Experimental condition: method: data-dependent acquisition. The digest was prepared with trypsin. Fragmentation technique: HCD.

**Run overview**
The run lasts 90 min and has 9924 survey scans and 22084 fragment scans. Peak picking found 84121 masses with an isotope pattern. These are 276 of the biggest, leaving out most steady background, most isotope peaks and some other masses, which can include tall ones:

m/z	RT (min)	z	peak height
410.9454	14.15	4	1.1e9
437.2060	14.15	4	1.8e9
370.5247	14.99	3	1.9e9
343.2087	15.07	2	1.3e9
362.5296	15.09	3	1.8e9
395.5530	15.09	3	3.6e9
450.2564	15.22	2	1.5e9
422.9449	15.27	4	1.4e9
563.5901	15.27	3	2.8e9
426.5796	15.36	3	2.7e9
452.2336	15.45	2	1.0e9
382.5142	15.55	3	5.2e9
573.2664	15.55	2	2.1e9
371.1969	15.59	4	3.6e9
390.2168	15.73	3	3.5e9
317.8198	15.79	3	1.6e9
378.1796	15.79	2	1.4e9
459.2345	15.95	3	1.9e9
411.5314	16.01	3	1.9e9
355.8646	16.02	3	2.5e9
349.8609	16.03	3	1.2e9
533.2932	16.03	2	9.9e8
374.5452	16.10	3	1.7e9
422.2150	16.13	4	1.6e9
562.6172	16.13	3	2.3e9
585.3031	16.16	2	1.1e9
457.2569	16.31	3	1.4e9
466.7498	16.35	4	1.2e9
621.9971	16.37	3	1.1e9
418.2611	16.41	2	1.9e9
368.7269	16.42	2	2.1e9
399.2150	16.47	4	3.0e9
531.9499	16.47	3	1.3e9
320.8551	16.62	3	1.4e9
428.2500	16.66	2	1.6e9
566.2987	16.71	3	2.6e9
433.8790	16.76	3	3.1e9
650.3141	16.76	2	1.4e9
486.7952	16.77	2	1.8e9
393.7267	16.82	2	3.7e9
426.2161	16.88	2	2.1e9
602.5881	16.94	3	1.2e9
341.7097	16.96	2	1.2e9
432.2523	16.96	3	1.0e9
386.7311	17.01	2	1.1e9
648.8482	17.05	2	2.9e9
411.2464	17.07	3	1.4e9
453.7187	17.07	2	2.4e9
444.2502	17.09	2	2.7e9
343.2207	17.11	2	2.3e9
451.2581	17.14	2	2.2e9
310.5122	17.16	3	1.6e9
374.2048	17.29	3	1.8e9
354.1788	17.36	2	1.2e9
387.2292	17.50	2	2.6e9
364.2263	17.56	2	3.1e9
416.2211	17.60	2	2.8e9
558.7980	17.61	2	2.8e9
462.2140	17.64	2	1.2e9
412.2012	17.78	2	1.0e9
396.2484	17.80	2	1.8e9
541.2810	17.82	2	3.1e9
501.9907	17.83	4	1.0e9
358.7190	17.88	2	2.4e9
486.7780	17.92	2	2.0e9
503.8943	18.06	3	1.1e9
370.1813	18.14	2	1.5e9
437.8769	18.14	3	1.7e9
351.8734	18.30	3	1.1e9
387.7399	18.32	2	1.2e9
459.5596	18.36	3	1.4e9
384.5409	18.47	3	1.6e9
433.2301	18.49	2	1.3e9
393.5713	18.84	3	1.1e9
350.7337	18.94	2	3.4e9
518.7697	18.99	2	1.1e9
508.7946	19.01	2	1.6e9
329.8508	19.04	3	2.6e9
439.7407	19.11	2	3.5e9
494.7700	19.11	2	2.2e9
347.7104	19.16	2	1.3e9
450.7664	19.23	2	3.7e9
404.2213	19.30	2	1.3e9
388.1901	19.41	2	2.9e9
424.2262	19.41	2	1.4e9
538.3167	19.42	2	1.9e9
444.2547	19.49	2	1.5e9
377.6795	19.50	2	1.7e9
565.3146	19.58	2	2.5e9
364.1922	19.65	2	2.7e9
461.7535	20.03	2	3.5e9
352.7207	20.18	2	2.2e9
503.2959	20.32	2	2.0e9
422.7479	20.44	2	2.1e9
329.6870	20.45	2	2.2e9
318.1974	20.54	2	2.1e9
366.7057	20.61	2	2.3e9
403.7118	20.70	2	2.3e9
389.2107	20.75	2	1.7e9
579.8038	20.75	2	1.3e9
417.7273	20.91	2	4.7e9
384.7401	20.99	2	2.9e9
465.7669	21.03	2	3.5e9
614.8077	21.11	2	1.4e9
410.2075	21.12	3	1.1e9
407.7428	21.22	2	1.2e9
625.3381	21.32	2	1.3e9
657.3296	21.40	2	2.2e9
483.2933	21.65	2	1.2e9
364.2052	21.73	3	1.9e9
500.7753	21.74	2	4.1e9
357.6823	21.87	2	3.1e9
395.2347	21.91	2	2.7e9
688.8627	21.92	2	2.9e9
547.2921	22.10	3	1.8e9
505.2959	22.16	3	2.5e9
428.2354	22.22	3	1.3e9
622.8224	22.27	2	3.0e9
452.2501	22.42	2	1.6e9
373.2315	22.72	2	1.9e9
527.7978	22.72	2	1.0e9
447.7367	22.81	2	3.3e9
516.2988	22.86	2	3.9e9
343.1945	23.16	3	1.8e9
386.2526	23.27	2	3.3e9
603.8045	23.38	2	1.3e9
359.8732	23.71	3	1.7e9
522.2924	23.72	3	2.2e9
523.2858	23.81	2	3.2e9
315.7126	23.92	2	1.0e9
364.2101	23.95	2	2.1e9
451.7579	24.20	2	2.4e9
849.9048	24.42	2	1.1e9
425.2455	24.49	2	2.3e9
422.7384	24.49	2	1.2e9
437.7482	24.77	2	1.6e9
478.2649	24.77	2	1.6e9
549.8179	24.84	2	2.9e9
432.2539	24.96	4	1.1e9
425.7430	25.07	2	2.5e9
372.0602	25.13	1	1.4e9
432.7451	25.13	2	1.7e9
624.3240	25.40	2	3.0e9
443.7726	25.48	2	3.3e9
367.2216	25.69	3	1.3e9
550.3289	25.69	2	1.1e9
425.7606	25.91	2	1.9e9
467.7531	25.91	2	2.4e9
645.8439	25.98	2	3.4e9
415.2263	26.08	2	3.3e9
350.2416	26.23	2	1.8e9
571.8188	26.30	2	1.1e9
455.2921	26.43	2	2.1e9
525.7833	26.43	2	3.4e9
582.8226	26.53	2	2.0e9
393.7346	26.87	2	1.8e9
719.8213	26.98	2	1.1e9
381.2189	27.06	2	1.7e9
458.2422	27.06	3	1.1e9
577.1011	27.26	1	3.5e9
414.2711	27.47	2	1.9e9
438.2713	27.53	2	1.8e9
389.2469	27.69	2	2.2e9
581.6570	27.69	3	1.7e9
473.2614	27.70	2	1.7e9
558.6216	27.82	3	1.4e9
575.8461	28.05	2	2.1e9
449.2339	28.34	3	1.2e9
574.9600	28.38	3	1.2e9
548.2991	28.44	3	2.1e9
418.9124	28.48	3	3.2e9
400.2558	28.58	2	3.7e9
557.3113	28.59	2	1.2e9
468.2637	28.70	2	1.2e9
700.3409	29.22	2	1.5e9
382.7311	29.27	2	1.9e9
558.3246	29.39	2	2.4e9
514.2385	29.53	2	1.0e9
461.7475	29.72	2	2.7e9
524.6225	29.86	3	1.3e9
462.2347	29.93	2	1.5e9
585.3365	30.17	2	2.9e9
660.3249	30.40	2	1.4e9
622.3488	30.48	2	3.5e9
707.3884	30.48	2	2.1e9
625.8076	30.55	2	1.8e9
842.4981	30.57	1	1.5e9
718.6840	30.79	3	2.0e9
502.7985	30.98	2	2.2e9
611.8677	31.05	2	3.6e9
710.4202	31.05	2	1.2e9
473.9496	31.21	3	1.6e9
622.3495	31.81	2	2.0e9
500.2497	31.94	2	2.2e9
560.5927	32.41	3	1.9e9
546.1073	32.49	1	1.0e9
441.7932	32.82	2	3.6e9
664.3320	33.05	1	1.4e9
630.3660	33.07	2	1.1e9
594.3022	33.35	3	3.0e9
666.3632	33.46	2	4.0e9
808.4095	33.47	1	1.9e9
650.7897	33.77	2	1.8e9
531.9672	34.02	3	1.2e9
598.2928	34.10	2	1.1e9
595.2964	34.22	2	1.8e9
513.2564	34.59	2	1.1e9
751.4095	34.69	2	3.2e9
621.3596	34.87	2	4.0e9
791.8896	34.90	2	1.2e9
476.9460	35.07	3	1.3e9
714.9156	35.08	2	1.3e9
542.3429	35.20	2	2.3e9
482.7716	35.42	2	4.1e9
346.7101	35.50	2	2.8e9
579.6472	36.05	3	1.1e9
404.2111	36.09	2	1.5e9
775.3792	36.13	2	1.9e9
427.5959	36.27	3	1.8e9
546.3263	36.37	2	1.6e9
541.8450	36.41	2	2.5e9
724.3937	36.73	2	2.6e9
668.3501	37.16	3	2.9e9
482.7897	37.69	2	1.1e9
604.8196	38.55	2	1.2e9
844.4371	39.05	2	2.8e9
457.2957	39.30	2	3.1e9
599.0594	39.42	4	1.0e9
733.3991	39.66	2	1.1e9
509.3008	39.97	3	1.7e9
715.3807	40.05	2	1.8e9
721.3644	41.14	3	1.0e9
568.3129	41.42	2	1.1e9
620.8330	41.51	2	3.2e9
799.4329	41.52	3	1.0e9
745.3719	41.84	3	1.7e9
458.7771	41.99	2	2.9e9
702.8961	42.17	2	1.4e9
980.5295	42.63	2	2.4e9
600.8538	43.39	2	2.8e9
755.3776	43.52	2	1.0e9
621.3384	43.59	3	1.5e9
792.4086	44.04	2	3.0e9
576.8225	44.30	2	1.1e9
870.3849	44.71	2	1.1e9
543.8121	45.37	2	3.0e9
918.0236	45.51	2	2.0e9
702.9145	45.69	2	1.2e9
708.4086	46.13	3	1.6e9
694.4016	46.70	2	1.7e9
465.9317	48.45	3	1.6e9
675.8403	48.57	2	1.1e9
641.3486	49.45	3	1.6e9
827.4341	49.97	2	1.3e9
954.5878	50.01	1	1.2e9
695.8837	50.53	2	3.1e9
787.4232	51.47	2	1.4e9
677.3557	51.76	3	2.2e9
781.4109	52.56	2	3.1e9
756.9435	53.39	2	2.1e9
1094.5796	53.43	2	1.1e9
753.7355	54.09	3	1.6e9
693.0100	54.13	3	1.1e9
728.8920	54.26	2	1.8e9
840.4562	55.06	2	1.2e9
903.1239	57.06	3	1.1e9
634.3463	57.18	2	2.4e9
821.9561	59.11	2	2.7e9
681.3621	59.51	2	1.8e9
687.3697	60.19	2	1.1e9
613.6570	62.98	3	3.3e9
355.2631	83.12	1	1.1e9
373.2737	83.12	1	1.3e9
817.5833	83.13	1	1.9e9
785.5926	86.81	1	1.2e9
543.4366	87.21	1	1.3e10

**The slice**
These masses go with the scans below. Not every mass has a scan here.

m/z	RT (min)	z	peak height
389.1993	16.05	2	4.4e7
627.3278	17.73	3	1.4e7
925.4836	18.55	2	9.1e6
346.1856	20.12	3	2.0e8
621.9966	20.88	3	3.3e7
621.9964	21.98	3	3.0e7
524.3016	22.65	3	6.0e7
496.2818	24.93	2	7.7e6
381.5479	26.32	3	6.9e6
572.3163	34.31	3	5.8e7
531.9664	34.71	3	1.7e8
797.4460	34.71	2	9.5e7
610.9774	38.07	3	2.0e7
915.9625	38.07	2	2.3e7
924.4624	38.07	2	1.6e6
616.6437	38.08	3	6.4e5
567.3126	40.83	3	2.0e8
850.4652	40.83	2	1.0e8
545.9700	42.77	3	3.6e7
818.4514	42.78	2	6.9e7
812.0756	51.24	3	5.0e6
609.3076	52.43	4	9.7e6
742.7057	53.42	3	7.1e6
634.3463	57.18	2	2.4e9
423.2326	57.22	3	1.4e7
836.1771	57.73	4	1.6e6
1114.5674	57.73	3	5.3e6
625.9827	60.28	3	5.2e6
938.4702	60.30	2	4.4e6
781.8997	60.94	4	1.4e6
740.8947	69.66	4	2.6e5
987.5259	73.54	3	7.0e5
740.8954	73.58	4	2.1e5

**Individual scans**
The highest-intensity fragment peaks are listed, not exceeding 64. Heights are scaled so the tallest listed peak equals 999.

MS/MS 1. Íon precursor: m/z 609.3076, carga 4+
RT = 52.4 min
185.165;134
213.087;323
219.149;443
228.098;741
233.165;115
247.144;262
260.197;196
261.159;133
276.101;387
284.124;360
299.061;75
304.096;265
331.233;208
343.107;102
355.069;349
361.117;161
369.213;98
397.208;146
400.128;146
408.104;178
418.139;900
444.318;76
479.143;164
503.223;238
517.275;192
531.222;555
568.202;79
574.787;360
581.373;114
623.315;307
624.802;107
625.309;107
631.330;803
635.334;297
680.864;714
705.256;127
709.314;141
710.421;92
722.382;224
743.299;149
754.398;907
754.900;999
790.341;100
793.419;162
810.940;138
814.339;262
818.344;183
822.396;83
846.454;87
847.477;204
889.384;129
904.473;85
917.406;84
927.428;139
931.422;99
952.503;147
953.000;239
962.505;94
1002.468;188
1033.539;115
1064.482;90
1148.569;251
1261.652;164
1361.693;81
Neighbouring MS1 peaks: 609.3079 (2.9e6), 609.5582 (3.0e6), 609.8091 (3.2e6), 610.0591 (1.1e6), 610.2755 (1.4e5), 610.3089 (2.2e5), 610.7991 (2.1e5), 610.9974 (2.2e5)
Best match: [Carbamidomethyl]-DMGGLPDALFVIDADHEHIAIK
Match confidence: 35%
Not ruled out: D[Carbamidomethyl]MGGLPDALFVIDADHEHIAIK (20%); DM[Carbamidomethyl]GGLPDALFVIDADHEHIAIK (15%); anything else (30%)
Fragment assignments for the first candidate: internal PD = 213.087, internal FV-CO = 219.149, internal LF-CO = 233.165, internal FV = 247.144, y2 = 260.197, internal LF = 261.159, a2 = 276.101, internal PDA = 284.124, b2 = 304.096, y3 = 331.233, b3-H2O = 343.107, b3 = 361.117, internal LPDA = 397.208, b4-H2O = 400.128, b4 = 418.139, y4 = 444.318, y9(2+) = 517.275, b5 = 531.222, y10(2+) = 574.787, y5 = 581.373, y11(2+) = 631.330, y17(3+) = 635.334, y12(2+) = 680.864, y6 = 710.421, b7 = 743.299, y13(2+) = 754.398, y13(2+) 13C = 754.900, y14(2+) = 810.940, b8 = 814.339, y15(2+) = 846.454, y7 = 847.477, b9 = 927.428, y17(2+) = 952.503, y17(2+) 13C = 953.000, y8 = 962.505, y9 = 1033.539, y10 = 1148.569, y11 = 1261.652

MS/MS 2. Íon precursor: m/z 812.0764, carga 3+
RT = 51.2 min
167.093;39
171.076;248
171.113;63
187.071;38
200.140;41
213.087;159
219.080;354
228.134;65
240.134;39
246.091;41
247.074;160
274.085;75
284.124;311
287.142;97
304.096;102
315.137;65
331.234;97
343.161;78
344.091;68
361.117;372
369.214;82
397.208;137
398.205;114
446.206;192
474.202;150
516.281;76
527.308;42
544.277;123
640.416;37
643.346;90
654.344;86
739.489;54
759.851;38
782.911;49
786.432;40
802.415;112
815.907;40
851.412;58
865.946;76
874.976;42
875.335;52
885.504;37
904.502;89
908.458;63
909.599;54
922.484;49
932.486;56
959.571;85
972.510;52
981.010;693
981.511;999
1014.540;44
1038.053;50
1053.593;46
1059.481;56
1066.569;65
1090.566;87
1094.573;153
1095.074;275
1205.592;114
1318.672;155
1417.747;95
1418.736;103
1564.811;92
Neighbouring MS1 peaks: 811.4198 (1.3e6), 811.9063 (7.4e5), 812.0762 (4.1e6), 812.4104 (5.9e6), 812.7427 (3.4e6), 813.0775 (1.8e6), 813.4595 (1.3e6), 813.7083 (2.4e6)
Best match: DMGGLPDALFVIDADH[Carbamidomethyl]EHIAIK
Match confidence: 30%
Not ruled out: DMGGLPDALFVIDADHEH[Carbamidomethyl]IAIK (30%); DMGGLPDALFVIDADHE[Carbamidomethyl]HIAIK (10%); anything else (30%)
Fragment assignments for the first candidate: a2 = 219.080, internal GGL = 228.134, internal MGG = 246.091, b2 = 247.074, internal PDA = 284.124, b3 = 304.096, y3 = 331.234, b4 = 361.117, internal LPDA = 397.208, a5 = 446.206, b5 = 474.202, internal PDALF = 544.277, internal PDALFV = 643.346, y13(2+) = 782.911, y15(2+) = 874.976, y7 = 904.502, y16(2+) = 932.486, y17(2+) = 981.010, y17(2+) 13C = 981.511, y9 = 1090.566, y20(2+) = 1094.573, y20(2+) 13C = 1095.074, y10 = 1205.592, y11 = 1318.672, y12 = 1417.747, y13 = 1564.811

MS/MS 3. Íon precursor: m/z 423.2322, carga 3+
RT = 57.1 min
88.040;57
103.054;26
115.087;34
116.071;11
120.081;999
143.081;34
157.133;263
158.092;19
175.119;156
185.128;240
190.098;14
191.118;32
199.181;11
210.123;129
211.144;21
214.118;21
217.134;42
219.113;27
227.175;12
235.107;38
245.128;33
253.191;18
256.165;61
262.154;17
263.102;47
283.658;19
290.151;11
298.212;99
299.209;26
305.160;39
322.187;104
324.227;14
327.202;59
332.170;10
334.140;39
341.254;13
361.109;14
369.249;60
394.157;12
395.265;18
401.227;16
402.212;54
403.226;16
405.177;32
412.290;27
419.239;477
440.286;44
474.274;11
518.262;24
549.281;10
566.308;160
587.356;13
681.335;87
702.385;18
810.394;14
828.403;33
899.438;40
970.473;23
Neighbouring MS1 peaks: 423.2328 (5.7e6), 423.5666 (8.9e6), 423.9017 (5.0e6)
Best match: ALLAAFDFPFR
Match confidence: 99%
Not ruled out: none
Fragment assignments: immonium D = 88.040, internal AA-CO = 115.087, immonium F = 120.081, internal AA = 143.081, a2 = 157.133, y1-NH3 = 158.092, y1 = 175.119, b2 = 185.128, internal AF-CO = 191.118, internal LL-CO = 199.181, y3(2+) = 210.123, internal FP-CO = 217.134, internal AF = 219.113, internal LL = 227.175, internal FD-CO = 235.107, internal FP = 245.128, internal LAA = 256.165, internal FD = 263.102, y4(2+) = 283.658, internal AAF = 290.151, b3 = 298.212, y2-NH3 = 305.160, y2 = 322.187, internal AFD = 334.140, a4 = 341.254, b4 = 369.249, y3-H2O = 401.227, y3-NH3 = 402.212, internal AAFD = 405.177, a5 = 412.290, y3 = 419.239, b5 = 440.286, y4-NH3 = 549.281, y4 = 566.308, b6 = 587.356, y5 = 681.335, b7 = 702.385, y6-H2O = 810.394, y6 = 828.403, y7 = 899.438, y8 = 970.473

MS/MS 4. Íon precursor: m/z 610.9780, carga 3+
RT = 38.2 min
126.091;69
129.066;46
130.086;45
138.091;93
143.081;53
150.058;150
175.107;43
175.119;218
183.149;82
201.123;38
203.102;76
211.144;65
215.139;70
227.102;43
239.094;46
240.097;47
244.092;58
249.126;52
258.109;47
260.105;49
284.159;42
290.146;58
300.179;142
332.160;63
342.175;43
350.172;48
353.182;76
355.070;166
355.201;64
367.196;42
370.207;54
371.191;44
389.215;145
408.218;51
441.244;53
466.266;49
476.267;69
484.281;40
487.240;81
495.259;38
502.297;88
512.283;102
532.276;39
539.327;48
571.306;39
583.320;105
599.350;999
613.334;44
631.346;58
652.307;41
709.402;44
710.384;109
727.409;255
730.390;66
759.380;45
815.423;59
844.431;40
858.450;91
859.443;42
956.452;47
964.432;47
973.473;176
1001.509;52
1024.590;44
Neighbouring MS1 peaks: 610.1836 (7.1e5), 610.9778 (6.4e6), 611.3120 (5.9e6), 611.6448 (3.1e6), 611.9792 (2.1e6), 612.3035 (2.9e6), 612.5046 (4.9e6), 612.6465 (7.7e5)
Best match: AAAQK[Acetyl]AFNEMQPIVDR
Match confidence: 90%
Not ruled out: none
Fragment assignments: immonium K(ac)-NH3 = 126.091, b2 = 143.081, y1 = 175.119, internal PI-CO = 183.149, internal PI = 211.144, internal NE = 244.092, internal MQ = 260.105, y2 = 290.146, y5(2+) = 300.179, b4 = 342.175, y6-H2O(2+) = 355.201, internal AQK[Acetyl] = 370.207, y3 = 389.215, internal AAQK[Acetyl] = 441.244, b9(2+) = 487.240, b5-NH3 = 495.259, y4 = 502.297, b5 = 512.283, b6 = 583.320, y5 = 599.350, y6-H2O = 709.402, y6-NH3 = 710.384, y6 = 727.409, b7 = 730.390, b8 = 844.431, y7 = 858.450, b9-NH3 = 956.452, b9 = 973.473

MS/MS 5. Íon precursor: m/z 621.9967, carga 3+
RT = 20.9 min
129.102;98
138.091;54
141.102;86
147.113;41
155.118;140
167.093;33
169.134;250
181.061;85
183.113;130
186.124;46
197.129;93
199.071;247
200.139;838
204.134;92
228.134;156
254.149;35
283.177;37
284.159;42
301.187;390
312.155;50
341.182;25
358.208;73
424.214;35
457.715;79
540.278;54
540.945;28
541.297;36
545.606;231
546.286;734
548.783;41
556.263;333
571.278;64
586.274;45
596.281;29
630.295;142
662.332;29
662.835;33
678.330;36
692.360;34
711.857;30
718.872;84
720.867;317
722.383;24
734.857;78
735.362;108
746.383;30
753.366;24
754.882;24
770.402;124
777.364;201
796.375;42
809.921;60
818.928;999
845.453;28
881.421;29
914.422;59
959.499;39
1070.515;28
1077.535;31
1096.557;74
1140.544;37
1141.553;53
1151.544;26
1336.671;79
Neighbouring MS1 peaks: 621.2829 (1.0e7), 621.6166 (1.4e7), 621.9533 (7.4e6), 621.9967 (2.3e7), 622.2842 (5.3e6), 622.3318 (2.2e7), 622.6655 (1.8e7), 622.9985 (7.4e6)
Best match: NIPVGSTVHNVEMK[Carbamidomethyl]PGK
Match confidence: 35%
Not ruled out: NIPVGSTVHNVE[Carbamidomethyl]MKPGK (25%); NIPVGSTVHNVEM[Carbamidomethyl]KPGK (15%); anything else (25%)
Fragment assignments for the first candidate: y1-H2O = 129.102, y1 = 147.113, internal PV-CO = 169.134, y2-H2O = 186.124, internal PV = 197.129, a2 = 200.139, y2 = 204.134, b2 = 228.134, internal PVG = 254.149, y3-H2O = 283.177, y3-NH3 = 284.159, y3 = 301.187, internal PVGS = 341.182, internal PVGSTV = 541.297, y15(3+) = 546.286, y9(2+) = 548.783, y12(2+) = 692.360, y13-H2O(2+) = 711.857, y13(2+) = 720.867, y6 = 746.383, y14(2+) = 770.402, y15-H2O(2+) = 809.921, y15(2+) = 818.928, y7 = 845.453, y8 = 959.499, y9 = 1096.557

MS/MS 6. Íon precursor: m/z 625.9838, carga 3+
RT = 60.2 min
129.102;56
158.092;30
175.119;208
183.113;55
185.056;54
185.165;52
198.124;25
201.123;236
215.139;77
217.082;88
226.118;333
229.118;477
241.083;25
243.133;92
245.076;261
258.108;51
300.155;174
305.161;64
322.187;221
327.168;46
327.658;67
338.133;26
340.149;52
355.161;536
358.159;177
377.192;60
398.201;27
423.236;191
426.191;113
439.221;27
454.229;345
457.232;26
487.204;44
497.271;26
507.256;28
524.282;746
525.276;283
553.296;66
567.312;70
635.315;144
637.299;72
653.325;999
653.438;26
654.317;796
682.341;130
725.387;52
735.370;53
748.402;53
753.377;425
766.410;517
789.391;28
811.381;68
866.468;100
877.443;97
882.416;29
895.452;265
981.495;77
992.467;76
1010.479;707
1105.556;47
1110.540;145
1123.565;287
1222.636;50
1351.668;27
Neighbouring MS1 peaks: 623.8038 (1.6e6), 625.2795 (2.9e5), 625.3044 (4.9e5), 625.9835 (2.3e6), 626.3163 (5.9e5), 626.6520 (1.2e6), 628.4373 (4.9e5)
Best match: VEAPQEVIDELETTFR
Match confidence: 99%
Not ruled out: none
Fragment assignments: y1-NH3 = 158.092, y1 = 175.119, internal PQ-CO = 198.124, a2 = 201.123, internal EL-CO = 215.139, internal DE-CO = 217.082, internal PQ = 226.118, b2 = 229.118, internal EL = 243.133, internal DE = 245.076, internal QE = 258.108, b3 = 300.155, y2-NH3 = 305.161, y2 = 322.187, y5(2+) = 327.168, internal IDE-H2O = 340.149, internal PQE = 355.161, internal IDE = 358.159, y3 = 423.236, y7-H2O(2+) = 439.221, internal PQEV = 454.229, internal EVID = 457.232, internal DELE = 487.204, b5-H2O = 507.256, y4 = 524.282, internal PQEVI = 567.312, y5-H2O = 635.315, y5 = 653.325, b6 = 654.317, internal PQEVID = 682.341, a7 = 725.387, b7-H2O = 735.370, y6-H2O = 748.402, b7 = 753.377, y6 = 766.410, b8 = 866.468, y7-H2O = 877.443, y7 = 895.452, b9 = 981.495, y8-H2O = 992.467, y8 = 1010.479, y9-H2O = 1105.556, b10 = 1110.540, y9 = 1123.565, y10 = 1222.636, y11 = 1351.668

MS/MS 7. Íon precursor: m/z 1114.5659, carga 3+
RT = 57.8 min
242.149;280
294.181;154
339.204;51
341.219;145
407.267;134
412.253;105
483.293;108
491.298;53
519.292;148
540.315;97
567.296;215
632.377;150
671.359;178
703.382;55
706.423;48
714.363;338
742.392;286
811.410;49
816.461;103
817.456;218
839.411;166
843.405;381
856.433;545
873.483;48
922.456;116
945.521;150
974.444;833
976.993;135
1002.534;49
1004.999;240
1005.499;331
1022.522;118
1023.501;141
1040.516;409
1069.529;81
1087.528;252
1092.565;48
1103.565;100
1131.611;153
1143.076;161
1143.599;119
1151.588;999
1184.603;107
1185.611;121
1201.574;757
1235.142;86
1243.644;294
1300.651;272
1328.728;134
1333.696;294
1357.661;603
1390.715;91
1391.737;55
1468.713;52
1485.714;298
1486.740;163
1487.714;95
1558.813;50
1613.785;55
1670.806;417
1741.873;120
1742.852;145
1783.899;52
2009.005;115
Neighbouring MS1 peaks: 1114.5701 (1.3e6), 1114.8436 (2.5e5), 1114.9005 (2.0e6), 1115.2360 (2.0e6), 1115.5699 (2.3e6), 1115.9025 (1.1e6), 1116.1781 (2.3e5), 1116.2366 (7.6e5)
Best match: LQVAAGMANPSPPVGPALGQQGVNIMEFC[Carbamidomethyl]K[Acetyl]AF
Match confidence: 90%
Not ruled out: none
Fragment assignments: b2 = 242.149, internal PPV = 294.181, internal GPAL = 339.204, b3 = 341.219, b4 = 412.253, b5 = 483.293, internal PPVGPA = 519.292, b6 = 540.315, b7 = 671.359, b8 = 742.392, b9-NH3 = 839.411, b9 = 856.433, y18(2+) = 1004.999, y18(2+) 13C = 1005.499, b11-H2O = 1022.522, b11-NH3 = 1023.501, b11 = 1040.516, y21-NH3(2+) = 1143.076, y21(2+) = 1151.588, y24(2+) = 1300.651, b14 = 1333.696, b15 = 1390.715, y12 = 1485.714, b17 = 1558.813

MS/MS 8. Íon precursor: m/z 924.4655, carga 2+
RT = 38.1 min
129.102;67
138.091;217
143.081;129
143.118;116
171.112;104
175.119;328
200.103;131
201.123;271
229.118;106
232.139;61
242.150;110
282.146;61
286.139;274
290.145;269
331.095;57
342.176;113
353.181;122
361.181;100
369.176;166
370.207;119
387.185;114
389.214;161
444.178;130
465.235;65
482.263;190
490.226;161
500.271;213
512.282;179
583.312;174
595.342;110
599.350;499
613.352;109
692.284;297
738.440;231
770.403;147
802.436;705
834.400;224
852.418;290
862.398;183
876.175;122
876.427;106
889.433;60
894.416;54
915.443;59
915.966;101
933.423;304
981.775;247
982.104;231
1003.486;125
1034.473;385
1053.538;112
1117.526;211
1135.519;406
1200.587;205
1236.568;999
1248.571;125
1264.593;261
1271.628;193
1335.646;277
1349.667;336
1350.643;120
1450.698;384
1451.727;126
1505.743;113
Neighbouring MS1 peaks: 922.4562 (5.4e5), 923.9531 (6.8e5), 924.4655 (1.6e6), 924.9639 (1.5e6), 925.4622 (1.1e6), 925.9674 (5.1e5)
Best match: AAAQK[Acetyl]AFNEM[Oxidation]QPIVDR with an M+1 precursor
Match confidence: 99%
Not ruled out: none
Fragment assignments: b2 = 143.081, immonium K(ac) = 143.118, y1 = 175.119, y2 = 290.145, b4 = 342.176, internal AQK[Acetyl] = 370.207, y3 = 389.214, b5 = 512.282, b6 = 583.312, y5 = 599.350, prec-NH3(2+) = 915.443, y8 = 1003.486, y9 = 1117.526, b11 = 1248.571, y10 = 1264.593, y11-CH4SO = 1271.628, y11 = 1335.646, y12 = 1505.743

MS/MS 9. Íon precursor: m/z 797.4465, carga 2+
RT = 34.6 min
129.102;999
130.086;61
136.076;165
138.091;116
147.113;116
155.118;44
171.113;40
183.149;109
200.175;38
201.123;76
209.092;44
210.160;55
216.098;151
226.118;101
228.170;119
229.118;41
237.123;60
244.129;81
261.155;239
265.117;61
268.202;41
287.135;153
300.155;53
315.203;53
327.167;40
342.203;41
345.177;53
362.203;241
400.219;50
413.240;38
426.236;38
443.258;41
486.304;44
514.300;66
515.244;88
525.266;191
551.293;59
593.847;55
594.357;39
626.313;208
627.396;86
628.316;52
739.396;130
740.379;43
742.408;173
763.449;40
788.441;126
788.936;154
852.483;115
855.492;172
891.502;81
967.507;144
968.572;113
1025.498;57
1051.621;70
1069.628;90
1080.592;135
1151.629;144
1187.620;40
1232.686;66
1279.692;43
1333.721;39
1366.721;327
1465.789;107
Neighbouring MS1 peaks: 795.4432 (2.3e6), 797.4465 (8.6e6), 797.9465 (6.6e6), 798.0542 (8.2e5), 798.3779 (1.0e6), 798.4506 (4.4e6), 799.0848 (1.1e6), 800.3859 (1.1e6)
Best match: KVSQALDILTYTNK
Match confidence: 99%
Not ruled out: none
Fragment assignments: y1-H2O = 129.102, y1-NH3 = 130.086, immonium Y = 136.076, y1 = 147.113, a2 = 200.175, internal LD-CO = 201.123, b2-H2O = 210.160, internal SQ = 216.098, b2 = 228.170, internal LD = 229.118, internal TY-CO = 237.123, y2-NH3 = 244.129, y2 = 261.155, internal TY = 265.117, internal SQA = 287.135, internal ALD = 300.155, b3 = 315.203, internal LDI = 342.203, y3-NH3 = 345.177, y3 = 362.203, internal SQAL = 400.219, internal ALDI = 413.240, b4-NH3 = 426.236, b4 = 443.258, a5 = 486.304, b5 = 514.300, y4 = 525.266, y5 = 626.313, y6 = 739.396, b7 = 742.408, prec-H2O(2+) = 788.441, prec-NH3(2+) = 788.936, y7 = 852.483, b8 = 855.492, y8 = 967.507, b9 = 968.572, b10-H2O = 1051.621, b10 = 1069.628, y9 = 1080.592, y10 = 1151.629, b11 = 1232.686, y11 = 1279.692, y12 = 1366.721, y13 = 1465.789

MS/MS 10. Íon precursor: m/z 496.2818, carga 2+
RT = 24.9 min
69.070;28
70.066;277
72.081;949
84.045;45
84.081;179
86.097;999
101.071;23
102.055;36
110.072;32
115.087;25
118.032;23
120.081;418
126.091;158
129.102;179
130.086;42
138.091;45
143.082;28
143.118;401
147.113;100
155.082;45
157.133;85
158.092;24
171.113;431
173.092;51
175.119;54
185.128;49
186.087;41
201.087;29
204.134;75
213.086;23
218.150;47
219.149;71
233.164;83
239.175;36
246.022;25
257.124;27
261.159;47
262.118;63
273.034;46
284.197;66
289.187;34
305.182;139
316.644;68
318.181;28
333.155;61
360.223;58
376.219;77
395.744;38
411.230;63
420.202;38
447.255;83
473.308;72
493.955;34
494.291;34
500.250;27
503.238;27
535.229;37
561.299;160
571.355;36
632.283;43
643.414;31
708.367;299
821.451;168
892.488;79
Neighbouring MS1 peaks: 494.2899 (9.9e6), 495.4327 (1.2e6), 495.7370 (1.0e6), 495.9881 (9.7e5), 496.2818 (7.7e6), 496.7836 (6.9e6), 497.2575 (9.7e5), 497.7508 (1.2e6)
Best match: VAIFNAATGK
Match confidence: 99%
Not ruled out: none
Fragment assignments: immonium V = 72.081, immonium K-NH3 = 84.081, immonium L/I = 86.097, internal AA-CO = 115.087, immonium F = 120.081, y1-H2O = 129.102, y1-NH3 = 130.086, internal AA = 143.082, a2 = 143.118, y1 = 147.113, internal AT-H2O = 155.082, internal AI-CO = 157.133, internal NA-CO = 158.092, b2 = 171.113, internal AT = 173.092, internal AI = 185.128, internal NA = 186.087, y2 = 204.134, internal IF-CO = 233.164, internal NAA = 257.124, internal IF = 261.159, internal FN = 262.118, b3 = 284.197, y3 = 305.182, internal FNA = 333.155, y4 = 376.219, y8(2+) = 411.230, y5 = 447.255, y6 = 561.299, y7 = 708.367, y8 = 821.451, y9 = 892.488

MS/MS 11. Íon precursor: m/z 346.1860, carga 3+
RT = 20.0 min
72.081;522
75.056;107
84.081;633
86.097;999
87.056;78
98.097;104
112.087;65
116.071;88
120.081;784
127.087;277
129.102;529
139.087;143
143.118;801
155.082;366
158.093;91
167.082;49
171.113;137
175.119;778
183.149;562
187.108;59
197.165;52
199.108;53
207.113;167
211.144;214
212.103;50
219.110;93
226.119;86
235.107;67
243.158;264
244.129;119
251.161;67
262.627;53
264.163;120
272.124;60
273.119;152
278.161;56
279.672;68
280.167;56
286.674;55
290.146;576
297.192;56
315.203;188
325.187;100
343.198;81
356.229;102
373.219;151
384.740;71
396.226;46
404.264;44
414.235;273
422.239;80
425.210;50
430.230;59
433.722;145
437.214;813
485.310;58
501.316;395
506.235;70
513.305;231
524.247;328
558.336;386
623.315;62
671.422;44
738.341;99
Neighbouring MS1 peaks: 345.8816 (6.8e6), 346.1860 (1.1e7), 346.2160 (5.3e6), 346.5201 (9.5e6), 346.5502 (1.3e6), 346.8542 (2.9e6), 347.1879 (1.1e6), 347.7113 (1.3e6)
Best match: GIKDVSFDR
Match confidence: 99%
Not ruled out: none
Fragment assignments: immonium V = 72.081, immonium K-NH3 = 84.081, immonium L/I = 86.097, immonium R-NH3 = 112.087, immonium F = 120.081, a2 = 143.118, y1-NH3 = 158.093, b2 = 171.113, y1 = 175.119, internal VS = 187.108, b4-NH3(2+) = 199.108, internal SF-CO = 207.113, y3(2+) = 219.110, internal SF = 235.107, internal KD = 244.129, y4(2+) = 262.627, y2-NH3 = 273.119, y2 = 290.146, internal KDV = 343.198, b4-H2O = 396.226, b4 = 414.235, y7-NH3(2+) = 425.210, internal KDVS = 430.230, y7(2+) = 433.722, y3 = 437.214, a5 = 485.310, y4-H2O = 506.235, b5 = 513.305, y4 = 524.247, y5 = 623.315, y6 = 738.341

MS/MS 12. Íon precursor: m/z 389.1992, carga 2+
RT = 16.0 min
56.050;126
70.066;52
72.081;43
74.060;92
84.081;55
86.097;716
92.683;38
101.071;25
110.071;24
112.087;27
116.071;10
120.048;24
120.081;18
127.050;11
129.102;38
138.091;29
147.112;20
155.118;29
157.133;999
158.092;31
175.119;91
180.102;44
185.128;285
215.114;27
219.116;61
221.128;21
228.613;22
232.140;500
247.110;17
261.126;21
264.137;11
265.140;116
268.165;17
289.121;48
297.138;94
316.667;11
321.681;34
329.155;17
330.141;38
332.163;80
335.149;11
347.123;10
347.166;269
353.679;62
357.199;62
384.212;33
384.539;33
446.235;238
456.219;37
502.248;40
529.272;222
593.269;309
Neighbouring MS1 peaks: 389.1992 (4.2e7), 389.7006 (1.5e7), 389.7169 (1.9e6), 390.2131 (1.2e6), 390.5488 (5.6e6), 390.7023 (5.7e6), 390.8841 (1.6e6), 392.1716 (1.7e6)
Best match: AIM[Oxidation]VN[Deamidated]GR
Match confidence: 99%
Not ruled out: none
Fragment assignments: immonium V = 72.081, immonium L/I = 86.097, immonium R-NH3 = 112.087, a2 = 157.133, y1-NH3 = 158.092, y1 = 175.119, b2 = 185.128, y2-NH3 = 215.114, internal M[Oxidation]V-CO = 219.116, y2 = 232.140, internal M[Oxidation]V = 247.110, internal IM[Oxidation] = 261.126, y5-CH4SO(2+) = 265.140, b3-CH4SO = 268.165, y5(2+) = 297.138, y6-CH4SO(2+) = 321.681, y3-H2O = 329.155, y3-NH3 = 330.141, b3 = 332.163, y3 = 347.166, y6(2+) = 353.679, prec-CH4SO(2+) = 357.199, y4 = 446.235, y5-CH4SO = 529.272, y5 = 593.269

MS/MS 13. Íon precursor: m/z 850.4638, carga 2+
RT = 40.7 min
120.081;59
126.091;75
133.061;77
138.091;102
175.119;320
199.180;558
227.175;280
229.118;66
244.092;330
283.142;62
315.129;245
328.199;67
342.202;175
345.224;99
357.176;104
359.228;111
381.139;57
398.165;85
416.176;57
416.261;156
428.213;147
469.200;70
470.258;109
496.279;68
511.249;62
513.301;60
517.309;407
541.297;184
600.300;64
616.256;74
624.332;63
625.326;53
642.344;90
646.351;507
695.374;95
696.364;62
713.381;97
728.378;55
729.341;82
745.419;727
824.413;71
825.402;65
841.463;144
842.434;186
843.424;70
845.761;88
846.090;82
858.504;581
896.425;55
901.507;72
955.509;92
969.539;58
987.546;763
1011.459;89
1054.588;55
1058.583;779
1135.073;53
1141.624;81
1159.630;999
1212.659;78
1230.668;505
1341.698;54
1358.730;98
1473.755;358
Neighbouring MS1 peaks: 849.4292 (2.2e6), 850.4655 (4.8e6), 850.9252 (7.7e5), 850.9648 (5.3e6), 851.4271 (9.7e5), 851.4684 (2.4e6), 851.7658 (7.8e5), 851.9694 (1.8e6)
Best match: LIDQATAEIVETAK[Acetyl]R
Match confidence: 90%
Not ruled out: none
Fragment assignments: immonium K(ac)-NH3 = 126.091, y1 = 175.119, a2 = 199.180, b2 = 227.175, internal ID = 229.118, internal DQ = 244.092, internal DQA = 315.129, y2-NH3 = 328.199, b3 = 342.202, y2 = 345.224, internal IDQ = 357.176, internal DQAT = 416.176, y3 = 416.261, internal IDQA = 428.213, b4 = 470.258, a5 = 513.301, y4 = 517.309, b5 = 541.297, b6-H2O = 624.332, b6 = 642.344, y5 = 646.351, b7-H2O = 695.374, b7 = 713.381, y13-H2O(2+) = 728.378, y6 = 745.419, b8-H2O = 824.413, b8-NH3 = 825.402, prec-H2O(2+) = 841.463, y7 = 858.504, b9 = 955.509, y8-H2O = 969.539, y8 = 987.546, y9 = 1058.583, y10-H2O = 1141.624, y10 = 1159.630, y11-H2O = 1212.659, y11 = 1230.668, y12-NH3 = 1341.698, y12 = 1358.730, y13 = 1473.755

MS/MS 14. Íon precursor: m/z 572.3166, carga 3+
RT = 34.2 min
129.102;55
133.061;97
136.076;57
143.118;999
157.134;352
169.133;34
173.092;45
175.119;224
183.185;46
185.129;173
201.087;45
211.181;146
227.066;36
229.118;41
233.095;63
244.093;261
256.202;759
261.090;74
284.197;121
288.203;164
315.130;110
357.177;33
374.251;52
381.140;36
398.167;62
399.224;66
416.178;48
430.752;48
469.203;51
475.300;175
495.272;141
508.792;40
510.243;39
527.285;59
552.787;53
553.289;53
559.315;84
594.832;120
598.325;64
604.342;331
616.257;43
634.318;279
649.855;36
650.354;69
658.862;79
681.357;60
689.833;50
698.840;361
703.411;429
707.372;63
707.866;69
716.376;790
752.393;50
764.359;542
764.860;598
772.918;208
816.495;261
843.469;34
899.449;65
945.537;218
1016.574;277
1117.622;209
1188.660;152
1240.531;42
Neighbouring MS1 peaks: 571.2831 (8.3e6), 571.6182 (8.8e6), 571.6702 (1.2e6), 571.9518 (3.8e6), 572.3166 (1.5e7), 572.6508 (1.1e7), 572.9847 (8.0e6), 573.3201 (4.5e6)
Best match: [Carbamidomethyl]-LIDQATAEIVETAKR
Match confidence: 75%
Not ruled out: anything else (25%)
Fragment assignments: a1 = 143.118, internal AT = 173.092, y1 = 175.119, internal AE = 201.087, internal ID = 229.118, internal DQ = 244.093, a2 = 256.202, b2 = 284.197, internal DQA = 315.130, internal IDQ = 357.177, y3 = 374.251, b3 = 399.224, internal DQAT = 416.178, y4 = 475.300, y9(2+) = 508.792, b4 = 527.285, y10(2+) = 559.315, y11(2+) = 594.832, b5 = 598.325, y5 = 604.342, y12-H2O(2+) = 649.855, y12-NH3(2+) = 650.354, y12(2+) = 658.862, b6-H2O = 681.357, y6 = 703.411, y13-H2O(2+) = 707.372, y13-NH3(2+) = 707.866, y13(2+) = 716.376, b7-H2O = 752.393, y14(2+) = 772.918, y7 = 816.495, b8 = 899.449, y8 = 945.537, y9 = 1016.574, y10 = 1117.622, y11 = 1188.660

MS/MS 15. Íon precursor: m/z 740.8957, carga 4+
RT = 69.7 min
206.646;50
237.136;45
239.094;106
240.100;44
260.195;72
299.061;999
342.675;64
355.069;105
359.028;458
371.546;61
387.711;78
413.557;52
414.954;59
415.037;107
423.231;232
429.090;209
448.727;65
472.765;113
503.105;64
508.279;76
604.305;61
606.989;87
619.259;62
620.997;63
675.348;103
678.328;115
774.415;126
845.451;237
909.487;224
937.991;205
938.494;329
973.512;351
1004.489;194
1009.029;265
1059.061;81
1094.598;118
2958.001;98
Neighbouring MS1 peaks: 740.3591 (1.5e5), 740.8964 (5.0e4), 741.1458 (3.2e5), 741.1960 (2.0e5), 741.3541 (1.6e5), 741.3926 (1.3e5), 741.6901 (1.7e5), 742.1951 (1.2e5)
Best match: FGVSAAAAVAVAAGPVEAAEEKTEFDVILK
Match confidence: 90%
Not ruled out: none
Fragment assignments: y2 = 260.195, b7 = 604.305, b8 = 675.348, b9 = 774.415, b10 = 845.451, y16(2+) = 909.487, y17(2+) = 937.991, y29(3+) = 938.494, y18(2+) = 973.512, y19(2+) = 1009.029

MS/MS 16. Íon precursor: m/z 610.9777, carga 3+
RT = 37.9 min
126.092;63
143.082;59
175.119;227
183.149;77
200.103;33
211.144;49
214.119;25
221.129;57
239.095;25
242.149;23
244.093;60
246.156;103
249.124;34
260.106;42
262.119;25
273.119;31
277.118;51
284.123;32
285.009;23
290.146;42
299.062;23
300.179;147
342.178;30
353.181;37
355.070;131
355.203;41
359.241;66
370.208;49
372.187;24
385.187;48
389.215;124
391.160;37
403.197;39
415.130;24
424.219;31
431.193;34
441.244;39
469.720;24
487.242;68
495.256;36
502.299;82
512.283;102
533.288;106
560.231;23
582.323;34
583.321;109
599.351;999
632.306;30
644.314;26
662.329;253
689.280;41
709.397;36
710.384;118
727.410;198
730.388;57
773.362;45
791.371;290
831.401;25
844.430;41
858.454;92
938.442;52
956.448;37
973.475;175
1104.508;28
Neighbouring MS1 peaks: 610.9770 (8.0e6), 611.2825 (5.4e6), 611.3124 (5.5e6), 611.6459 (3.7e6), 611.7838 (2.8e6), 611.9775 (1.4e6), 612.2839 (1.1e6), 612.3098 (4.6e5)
Same precursor as scan 4 and at about the same time. Recurring here: scan 4's y1, y2, y3, y4, y5, y5(2+), y6 and y7.
Best match: AAAQK[Acetyl]AFNEMQPIVDR
Match confidence: 90%
Not ruled out: none
Fragment assignments: immonium K(ac)-NH3 = 126.092, b2 = 143.082, y1 = 175.119, internal PI-CO = 183.149, internal AQ = 200.103, internal PI = 211.144, b3 = 214.119, internal K[Acetyl]A = 242.149, internal NE = 244.093, internal MQ = 260.106, internal FN = 262.119, y2-NH3 = 273.119, y2 = 290.146, y5(2+) = 300.179, b4 = 342.178, y6-H2O(2+) = 355.203, internal AQK[Acetyl] = 370.208, y3-NH3 = 372.187, y3 = 389.215, internal FNE = 391.160, internal AAQK[Acetyl] = 441.244, b9(2+) = 487.242, b5-NH3 = 495.256, y4 = 502.299, b5 = 512.283, y5-NH3 = 582.323, b6 = 583.321, y5 = 599.351, y6-H2O = 709.397, y6-NH3 = 710.384, y6 = 727.410, b7 = 730.388, b8 = 844.430, y7 = 858.454, b9-NH3 = 956.448, b9 = 973.475, b10 = 1104.508

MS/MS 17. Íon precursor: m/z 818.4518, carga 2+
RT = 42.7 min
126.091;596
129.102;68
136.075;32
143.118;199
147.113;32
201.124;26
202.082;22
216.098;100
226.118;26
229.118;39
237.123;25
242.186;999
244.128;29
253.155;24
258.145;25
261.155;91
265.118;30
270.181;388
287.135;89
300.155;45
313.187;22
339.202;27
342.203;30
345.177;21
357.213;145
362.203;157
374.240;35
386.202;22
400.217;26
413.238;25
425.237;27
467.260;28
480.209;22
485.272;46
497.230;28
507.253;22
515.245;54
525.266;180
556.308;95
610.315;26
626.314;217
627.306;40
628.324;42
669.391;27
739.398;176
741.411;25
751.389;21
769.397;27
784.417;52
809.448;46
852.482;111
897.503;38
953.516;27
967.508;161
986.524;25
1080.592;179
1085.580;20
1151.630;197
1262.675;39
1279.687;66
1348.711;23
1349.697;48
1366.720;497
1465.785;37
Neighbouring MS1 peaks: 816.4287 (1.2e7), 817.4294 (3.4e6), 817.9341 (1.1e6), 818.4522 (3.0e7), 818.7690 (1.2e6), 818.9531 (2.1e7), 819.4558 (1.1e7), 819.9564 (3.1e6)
Against scan 9, this peptide measures about 42.01 Da heavier. Shared peaks include scan 9's y6, y7, y8, y9, y10, y11, y12 and y13. Moved by the same mass: scan 9's b2 to 270.181, b3 to 357.213, b4 to 485.272, b5 to 556.308, b7 to 784.417.
Best match: K[Acetyl]VSQALDILTYTNK
Match confidence: 90%
Not ruled out: none
Fragment assignments: immonium K(ac)-NH3 = 126.091, y1-H2O = 129.102, immonium Y = 136.075, a1 = 143.118, y1 = 147.113, internal LD-CO = 201.124, internal SQ = 216.098, internal LD = 229.118, internal TY-CO = 237.123, a2 = 242.186, y2-NH3 = 244.128, b2-NH3 = 253.155, y2 = 261.155, internal TY = 265.118, b2 = 270.181, internal SQA = 287.135, internal ALD = 300.155, internal QAL = 313.187, b3-H2O = 339.202, internal LDI = 342.203, y3-NH3 = 345.177, b3 = 357.213, y3 = 362.203, internal VSQA = 386.202, internal SQAL = 400.217, internal ALDI = 413.238, b4-H2O = 467.260, internal TYTN = 480.209, b4 = 485.272, y4-H2O = 507.253, y4 = 525.266, b5 = 556.308, y5 = 626.314, b6 = 669.391, y6 = 739.398, b7 = 784.417, prec-H2O(2+) = 809.448, y7 = 852.482, b8 = 897.503, y8 = 967.508, y9 = 1080.592, y10 = 1151.630, y11 = 1279.687, y12-H2O = 1348.711, y12-NH3 = 1349.697, y12 = 1366.720, y13 = 1465.785

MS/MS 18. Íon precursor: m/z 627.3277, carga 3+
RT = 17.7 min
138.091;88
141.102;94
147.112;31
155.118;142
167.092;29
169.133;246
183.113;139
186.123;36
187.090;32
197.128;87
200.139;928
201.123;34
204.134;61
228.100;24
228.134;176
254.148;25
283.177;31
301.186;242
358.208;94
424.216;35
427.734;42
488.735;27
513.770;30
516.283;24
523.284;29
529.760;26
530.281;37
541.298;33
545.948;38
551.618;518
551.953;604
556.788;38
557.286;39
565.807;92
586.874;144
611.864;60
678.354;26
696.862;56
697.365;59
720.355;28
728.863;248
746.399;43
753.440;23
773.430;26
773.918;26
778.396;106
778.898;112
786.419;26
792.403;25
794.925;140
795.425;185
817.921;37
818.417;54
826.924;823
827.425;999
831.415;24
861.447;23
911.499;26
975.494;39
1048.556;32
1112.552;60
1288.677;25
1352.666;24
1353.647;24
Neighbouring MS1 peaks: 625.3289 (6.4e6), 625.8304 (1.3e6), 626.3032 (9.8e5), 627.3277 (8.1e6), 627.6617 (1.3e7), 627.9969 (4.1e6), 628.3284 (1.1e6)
Best match: NIPVGSTVHNVEM[Oxidation]K[Carbamidomethyl]PGK
Match confidence: 40%
Not ruled out: NIPVGSTVHNVE[Carbamidomethyl]M[Oxidation]KPGK (30%); anything else (30%)
Fragment assignments for the first candidate: y1 = 147.112, y2-H2O = 186.123, a2 = 200.139, y2 = 204.134, b2 = 228.134, internal PVG = 254.148, y3-H2O = 283.177, y3 = 301.186, internal PVGSTV = 541.298, y15(3+) = 551.618, y15(3+) 13C = 551.953, y13-CH4SO(2+) = 696.862, y13-CH4SO(2+) 13C = 697.365, y13-NH3(2+) = 720.355, y13(2+) = 728.863, y14-CH4SO(2+) = 746.399, y14(2+) = 778.396, y14(2+) 13C = 778.898, y15-CH4SO(2+) = 794.925, y15-CH4SO(2+) 13C = 795.425, y15-H2O(2+) = 817.921, y15-NH3(2+) = 818.417, y15(2+) = 826.924, y15(2+) 13C = 827.425, y7 = 861.447, y8-CH4SO = 911.499, y8 = 975.494, y9-CH4SO = 1048.556, y9 = 1112.552

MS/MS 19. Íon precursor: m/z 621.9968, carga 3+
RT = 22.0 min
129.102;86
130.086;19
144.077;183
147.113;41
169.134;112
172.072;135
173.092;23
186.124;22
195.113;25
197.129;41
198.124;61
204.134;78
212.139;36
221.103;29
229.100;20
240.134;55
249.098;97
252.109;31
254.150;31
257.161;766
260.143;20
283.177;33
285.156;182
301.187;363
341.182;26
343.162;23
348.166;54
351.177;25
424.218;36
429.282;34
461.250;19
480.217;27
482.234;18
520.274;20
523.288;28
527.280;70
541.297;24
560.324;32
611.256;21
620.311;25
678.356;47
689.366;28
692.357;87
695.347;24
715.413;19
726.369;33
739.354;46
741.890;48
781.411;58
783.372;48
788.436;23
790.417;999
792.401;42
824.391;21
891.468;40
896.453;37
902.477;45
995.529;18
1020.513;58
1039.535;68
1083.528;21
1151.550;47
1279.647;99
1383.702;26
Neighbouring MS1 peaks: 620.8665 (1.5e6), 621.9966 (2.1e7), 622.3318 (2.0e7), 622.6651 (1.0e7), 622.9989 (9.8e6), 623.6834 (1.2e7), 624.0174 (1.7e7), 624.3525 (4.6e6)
Best match: [Carbamidomethyl]-NIPVGSTVHNVEMKPGK
Match confidence: 90%
Not ruled out: none
Fragment assignments: y1-H2O = 129.102, y1-NH3 = 130.086, a1 = 144.077, y1 = 147.113, internal PV-CO = 169.134, b1 = 172.072, y2-H2O = 186.124, internal PV = 197.129, y2 = 204.134, internal HN = 252.109, internal PVG = 254.150, a2 = 257.161, internal MK = 260.143, y3-H2O = 283.177, b2 = 285.156, y3 = 301.187, internal PVGS = 341.182, internal NVE = 343.162, internal VHN = 351.177, y4 = 429.282, internal HNVE = 480.217, y9(2+) = 520.274, y15(3+) = 527.280, internal PVGSTV = 541.297, y5 = 560.324, y6 = 689.366, y13(2+) = 692.357, y14(2+) = 741.890, y15-H2O(2+) = 781.411, y7 = 788.436, y15(2+) = 790.417, y8 = 902.477, y9 = 1039.535, y13 = 1383.702

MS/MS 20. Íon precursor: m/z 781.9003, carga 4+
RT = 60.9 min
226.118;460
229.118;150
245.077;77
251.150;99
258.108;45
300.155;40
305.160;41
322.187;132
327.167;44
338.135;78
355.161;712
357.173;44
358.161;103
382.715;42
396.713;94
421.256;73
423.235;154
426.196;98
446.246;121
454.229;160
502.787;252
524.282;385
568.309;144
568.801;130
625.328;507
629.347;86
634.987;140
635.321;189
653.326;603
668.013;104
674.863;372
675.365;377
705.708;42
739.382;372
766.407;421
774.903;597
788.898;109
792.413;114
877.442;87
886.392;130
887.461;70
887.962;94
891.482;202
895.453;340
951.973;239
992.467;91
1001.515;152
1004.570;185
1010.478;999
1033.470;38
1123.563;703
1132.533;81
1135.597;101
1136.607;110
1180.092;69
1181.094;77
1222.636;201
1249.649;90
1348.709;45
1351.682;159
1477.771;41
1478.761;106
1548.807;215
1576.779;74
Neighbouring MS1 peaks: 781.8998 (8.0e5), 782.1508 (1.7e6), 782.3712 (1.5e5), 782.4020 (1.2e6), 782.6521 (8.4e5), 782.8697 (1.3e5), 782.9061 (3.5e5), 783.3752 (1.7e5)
Compared with scan 6, the neutral mass is about 1248.64 Da heavier. Recurring here: scan 6's y5, y5(2+), y6, y7, y8, y9, y10 and y11. Moved by the same mass: that scan's b2 to 1477.771 (b12 here), b3 to 1548.807 (b13 here).
Best match: LHK[Acetyl]AHYVLMNVEAPQEVIDELETTFR
Match confidence: 90%
Not ruled out: none
Fragment assignments: internal PQ = 226.118, internal VE = 229.118, internal DE = 245.077, b2 = 251.150, internal QE = 258.108, internal VEA = 300.155, y2-NH3 = 305.160, y2 = 322.187, y5(2+) = 327.167, internal PQE = 355.161, internal IDE = 358.161, b6(2+) = 396.713, b3 = 421.256, y3 = 423.235, internal EAPQ = 426.196, b7(2+) = 446.246, internal PQEV = 454.229, b8(2+) = 502.787, y4 = 524.282, b9(2+) = 568.309, b10(2+) = 625.328, b5 = 629.347, b16(3+) = 634.987, y5-H2O = 635.321, y5 = 653.326, b17(3+) = 668.013, b11(2+) = 674.863, b11(2+) 13C = 675.365, b18(3+) = 705.708, b12(2+) = 739.382, y6 = 766.407, b13(2+) = 774.903, y13(2+) = 788.898, b6 = 792.413, y7-H2O = 877.442, b15(2+) = 887.461, b15(2+) 13C = 887.962, b7 = 891.482, y7 = 895.453, b16(2+) = 951.973, y8-H2O = 992.467, b17(2+) = 1001.515, b8 = 1004.570, y8 = 1010.478, y9 = 1123.563, b9 = 1135.597, b9 13C = 1136.607, b20(2+) = 1180.092, y10 = 1222.636, b10 = 1249.649, b11 = 1348.709, y11 = 1351.682, b12 = 1477.771, b13 = 1548.807, y13 = 1576.779

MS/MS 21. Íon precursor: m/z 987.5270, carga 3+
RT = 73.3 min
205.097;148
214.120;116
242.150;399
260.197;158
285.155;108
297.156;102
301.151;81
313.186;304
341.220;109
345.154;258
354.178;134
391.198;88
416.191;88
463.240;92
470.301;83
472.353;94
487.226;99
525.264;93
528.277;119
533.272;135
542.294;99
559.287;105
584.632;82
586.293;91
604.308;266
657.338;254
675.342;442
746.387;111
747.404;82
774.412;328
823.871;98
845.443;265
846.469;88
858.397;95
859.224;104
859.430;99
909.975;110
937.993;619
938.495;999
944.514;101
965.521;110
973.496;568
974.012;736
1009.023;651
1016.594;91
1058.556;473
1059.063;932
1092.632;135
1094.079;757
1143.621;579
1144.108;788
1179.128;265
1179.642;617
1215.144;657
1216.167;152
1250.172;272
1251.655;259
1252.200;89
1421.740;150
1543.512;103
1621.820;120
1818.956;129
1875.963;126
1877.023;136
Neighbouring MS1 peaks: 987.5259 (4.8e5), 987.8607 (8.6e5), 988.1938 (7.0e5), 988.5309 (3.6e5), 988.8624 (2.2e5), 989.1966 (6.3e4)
Same neutral mass as scan 15, in a different charge state, but 4 min later. Recurring here: that scan's b8, b9, b10, y2, y17(2+), y18(2+), y19(2+) and y29(3+).
Best match: FGVSAAAAVAVAAGPVEAAEEKTEFDVILK
Match confidence: 99%
Not ruled out: none
Fragment assignments: b2 = 205.097, internal AAA = 214.120, internal AAV = 242.150, y2 = 260.197, internal AAAA = 285.155, internal AAGP = 297.156, internal SAAA = 301.151, internal AAAV = 313.186, internal AVAV = 341.220, b4 = 391.198, y4 = 472.353, b6 = 533.272, b7-H2O = 586.293, b7 = 604.308, b8-H2O = 657.338, b8 = 675.342, b9 = 774.412, b10 = 845.443, y7-NH3 = 846.469, y17(2+) = 937.993, y29(3+) = 938.495, b11 = 944.514, y18(2+) = 973.496, y19(2+) = 1009.023, y20(2+) = 1058.556, y20(2+) 13C = 1059.063, y9 = 1092.632, y21(2+) = 1094.079, b14 = 1143.621, y23(2+) = 1179.128, y25(2+) = 1250.172, y12 = 1421.740, y14 = 1621.820

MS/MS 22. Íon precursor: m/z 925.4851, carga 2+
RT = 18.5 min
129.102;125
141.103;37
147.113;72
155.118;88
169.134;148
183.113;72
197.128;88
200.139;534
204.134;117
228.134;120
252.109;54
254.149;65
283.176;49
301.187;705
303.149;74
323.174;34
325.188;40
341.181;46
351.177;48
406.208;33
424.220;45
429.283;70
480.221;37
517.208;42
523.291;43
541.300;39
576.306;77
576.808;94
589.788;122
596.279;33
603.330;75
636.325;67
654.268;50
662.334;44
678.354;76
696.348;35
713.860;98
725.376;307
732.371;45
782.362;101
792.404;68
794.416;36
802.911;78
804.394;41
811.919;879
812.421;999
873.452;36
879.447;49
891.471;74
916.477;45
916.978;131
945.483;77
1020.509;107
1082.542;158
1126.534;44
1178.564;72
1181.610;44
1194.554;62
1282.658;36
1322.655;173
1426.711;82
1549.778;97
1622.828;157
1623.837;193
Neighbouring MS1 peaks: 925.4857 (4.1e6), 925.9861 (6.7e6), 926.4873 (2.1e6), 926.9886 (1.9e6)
Best match: NIPVGSTVHNVEMK[Carbamyl]PGK
Match confidence: 45%
Not ruled out: anything else (55%)
Fragment assignments: y1-H2O = 129.102, y1 = 147.113, internal PV-CO = 169.134, internal PV = 197.128, a2 = 200.139, y2 = 204.134, b2 = 228.134, internal HN = 252.109, internal PVG = 254.149, y3-H2O = 283.176, y3 = 301.187, internal MK[Carbamyl] = 303.149, b3 = 325.188, internal PVGS = 341.181, internal VHN = 351.177, internal HNVE = 480.221, internal PVGSTV = 541.300, y5 = 603.330, y13(2+) = 713.860, y6 = 732.371, y15-H2O(2+) = 802.911, y15(2+) = 811.919, y15(2+) 13C = 812.421, prec-H2O(2+) = 916.477, prec-NH3(2+) = 916.978, y8 = 945.483, y9 = 1082.542, y10 = 1181.610, y11 = 1282.658, y13 = 1426.711, b14 = 1549.778, y15 = 1622.828, y15 13C = 1623.837

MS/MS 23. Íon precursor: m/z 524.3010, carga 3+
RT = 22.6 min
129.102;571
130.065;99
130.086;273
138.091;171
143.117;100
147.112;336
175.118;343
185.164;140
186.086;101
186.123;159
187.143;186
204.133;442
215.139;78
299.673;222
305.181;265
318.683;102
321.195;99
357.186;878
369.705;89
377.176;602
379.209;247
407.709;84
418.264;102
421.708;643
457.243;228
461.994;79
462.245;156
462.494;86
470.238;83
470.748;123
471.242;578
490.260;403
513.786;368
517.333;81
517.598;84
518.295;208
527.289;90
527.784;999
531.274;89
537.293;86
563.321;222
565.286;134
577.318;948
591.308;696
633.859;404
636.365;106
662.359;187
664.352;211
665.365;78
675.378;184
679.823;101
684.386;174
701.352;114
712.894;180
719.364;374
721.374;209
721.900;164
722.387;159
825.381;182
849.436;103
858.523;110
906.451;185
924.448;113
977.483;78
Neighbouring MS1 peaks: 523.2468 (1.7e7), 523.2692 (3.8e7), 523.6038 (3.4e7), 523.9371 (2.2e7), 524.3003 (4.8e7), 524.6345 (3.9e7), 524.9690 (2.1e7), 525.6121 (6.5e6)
Best match: [Carbamidomethyl]-IRRDDEVIVLTGK
Match confidence: 45%
Not ruled out: IRRD[Carbamidomethyl]DEVIVLTGK (20%); anything else (35%)
Fragment assignments for the first candidate: y1-H2O = 129.102, y1-NH3 = 130.086, a1 = 143.117, y1 = 147.112, y2-H2O = 186.123, internal LT-CO = 187.143, y2 = 204.133, internal LT = 215.139, b4(2+) = 299.673, y3 = 305.181, b5(2+) = 357.186, y4 = 418.264, b6(2+) = 421.708, b7(2+) = 471.242, y5 = 517.333, prec-H2O(3+) = 518.295, b8(2+) = 527.784, b9(2+) = 577.318, b10(2+) = 633.859, b11-H2O(2+) = 675.378, b11(2+) = 684.386, b12(2+) = 712.894, b6-NH3 = 825.381, y8 = 858.523, b7-NH3 = 924.448

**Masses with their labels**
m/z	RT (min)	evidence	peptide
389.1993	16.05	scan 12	AIM[Oxidation]VN[Deamidated]GR
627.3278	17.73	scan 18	NIPVGSTVHNVEM[Oxidation]K[Carbamidomethyl]PGK (only a guess)
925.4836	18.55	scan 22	NIPVGSTVHNVEMK[Carbamyl]PGK (only a guess)
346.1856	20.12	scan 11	GIKDVSFDR
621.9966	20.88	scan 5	NIPVGSTVHNVEMK[Carbamidomethyl]PGK (only a guess)
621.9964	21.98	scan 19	[Carbamidomethyl]-NIPVGSTVHNVEMKPGK
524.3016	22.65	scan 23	[Carbamidomethyl]-IRRDDEVIVLTGK (only a guess)
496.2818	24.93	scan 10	VAIFNAATGK
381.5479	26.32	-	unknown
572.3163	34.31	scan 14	[Carbamidomethyl]-LIDQATAEIVETAKR (uncertain)
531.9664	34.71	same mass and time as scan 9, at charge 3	KVSQALDILTYTNK
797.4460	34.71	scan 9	KVSQALDILTYTNK
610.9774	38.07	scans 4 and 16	AAAQK[Acetyl]AFNEMQPIVDR
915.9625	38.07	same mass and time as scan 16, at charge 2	AAAQK[Acetyl]AFNEMQPIVDR
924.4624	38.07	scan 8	AAAQK[Acetyl]AFNEM[Oxidation]QPIVDR with an M+1 precursor
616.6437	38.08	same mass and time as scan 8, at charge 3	AAAQK[Acetyl]AFNEM[Oxidation]QPIVDR with an M+1 precursor
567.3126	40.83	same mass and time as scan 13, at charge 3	LIDQATAEIVETAK[Acetyl]R
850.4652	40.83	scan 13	LIDQATAEIVETAK[Acetyl]R
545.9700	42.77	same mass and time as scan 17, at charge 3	K[Acetyl]VSQALDILTYTNK
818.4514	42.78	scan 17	K[Acetyl]VSQALDILTYTNK
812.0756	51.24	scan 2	DMGGLPDALFVIDADH[Carbamidomethyl]EHIAIK (only a guess)
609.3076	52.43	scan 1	[Carbamidomethyl]-DMGGLPDALFVIDADHEHIAIK (only a guess)
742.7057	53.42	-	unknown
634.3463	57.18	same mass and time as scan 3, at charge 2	ALLAAFDFPFR
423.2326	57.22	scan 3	ALLAAFDFPFR
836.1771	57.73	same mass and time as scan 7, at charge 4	LQVAAGMANPSPPVGPALGQQGVNIMEFC[Carbamidomethyl]K[Acetyl]AF
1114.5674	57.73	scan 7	LQVAAGMANPSPPVGPALGQQGVNIMEFC[Carbamidomethyl]K[Acetyl]AF
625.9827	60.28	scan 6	VEAPQEVIDELETTFR
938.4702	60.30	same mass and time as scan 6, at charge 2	VEAPQEVIDELETTFR
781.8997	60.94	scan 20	LHK[Acetyl]AHYVLMNVEAPQEVIDELETTFR
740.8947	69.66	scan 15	FGVSAAAAVAVAAGPVEAAEEKTEFDVILK
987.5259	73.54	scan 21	FGVSAAAAVAVAAGPVEAAEEKTEFDVILK
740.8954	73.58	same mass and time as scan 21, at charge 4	FGVSAAAAVAVAAGPVEAAEEKTEFDVILK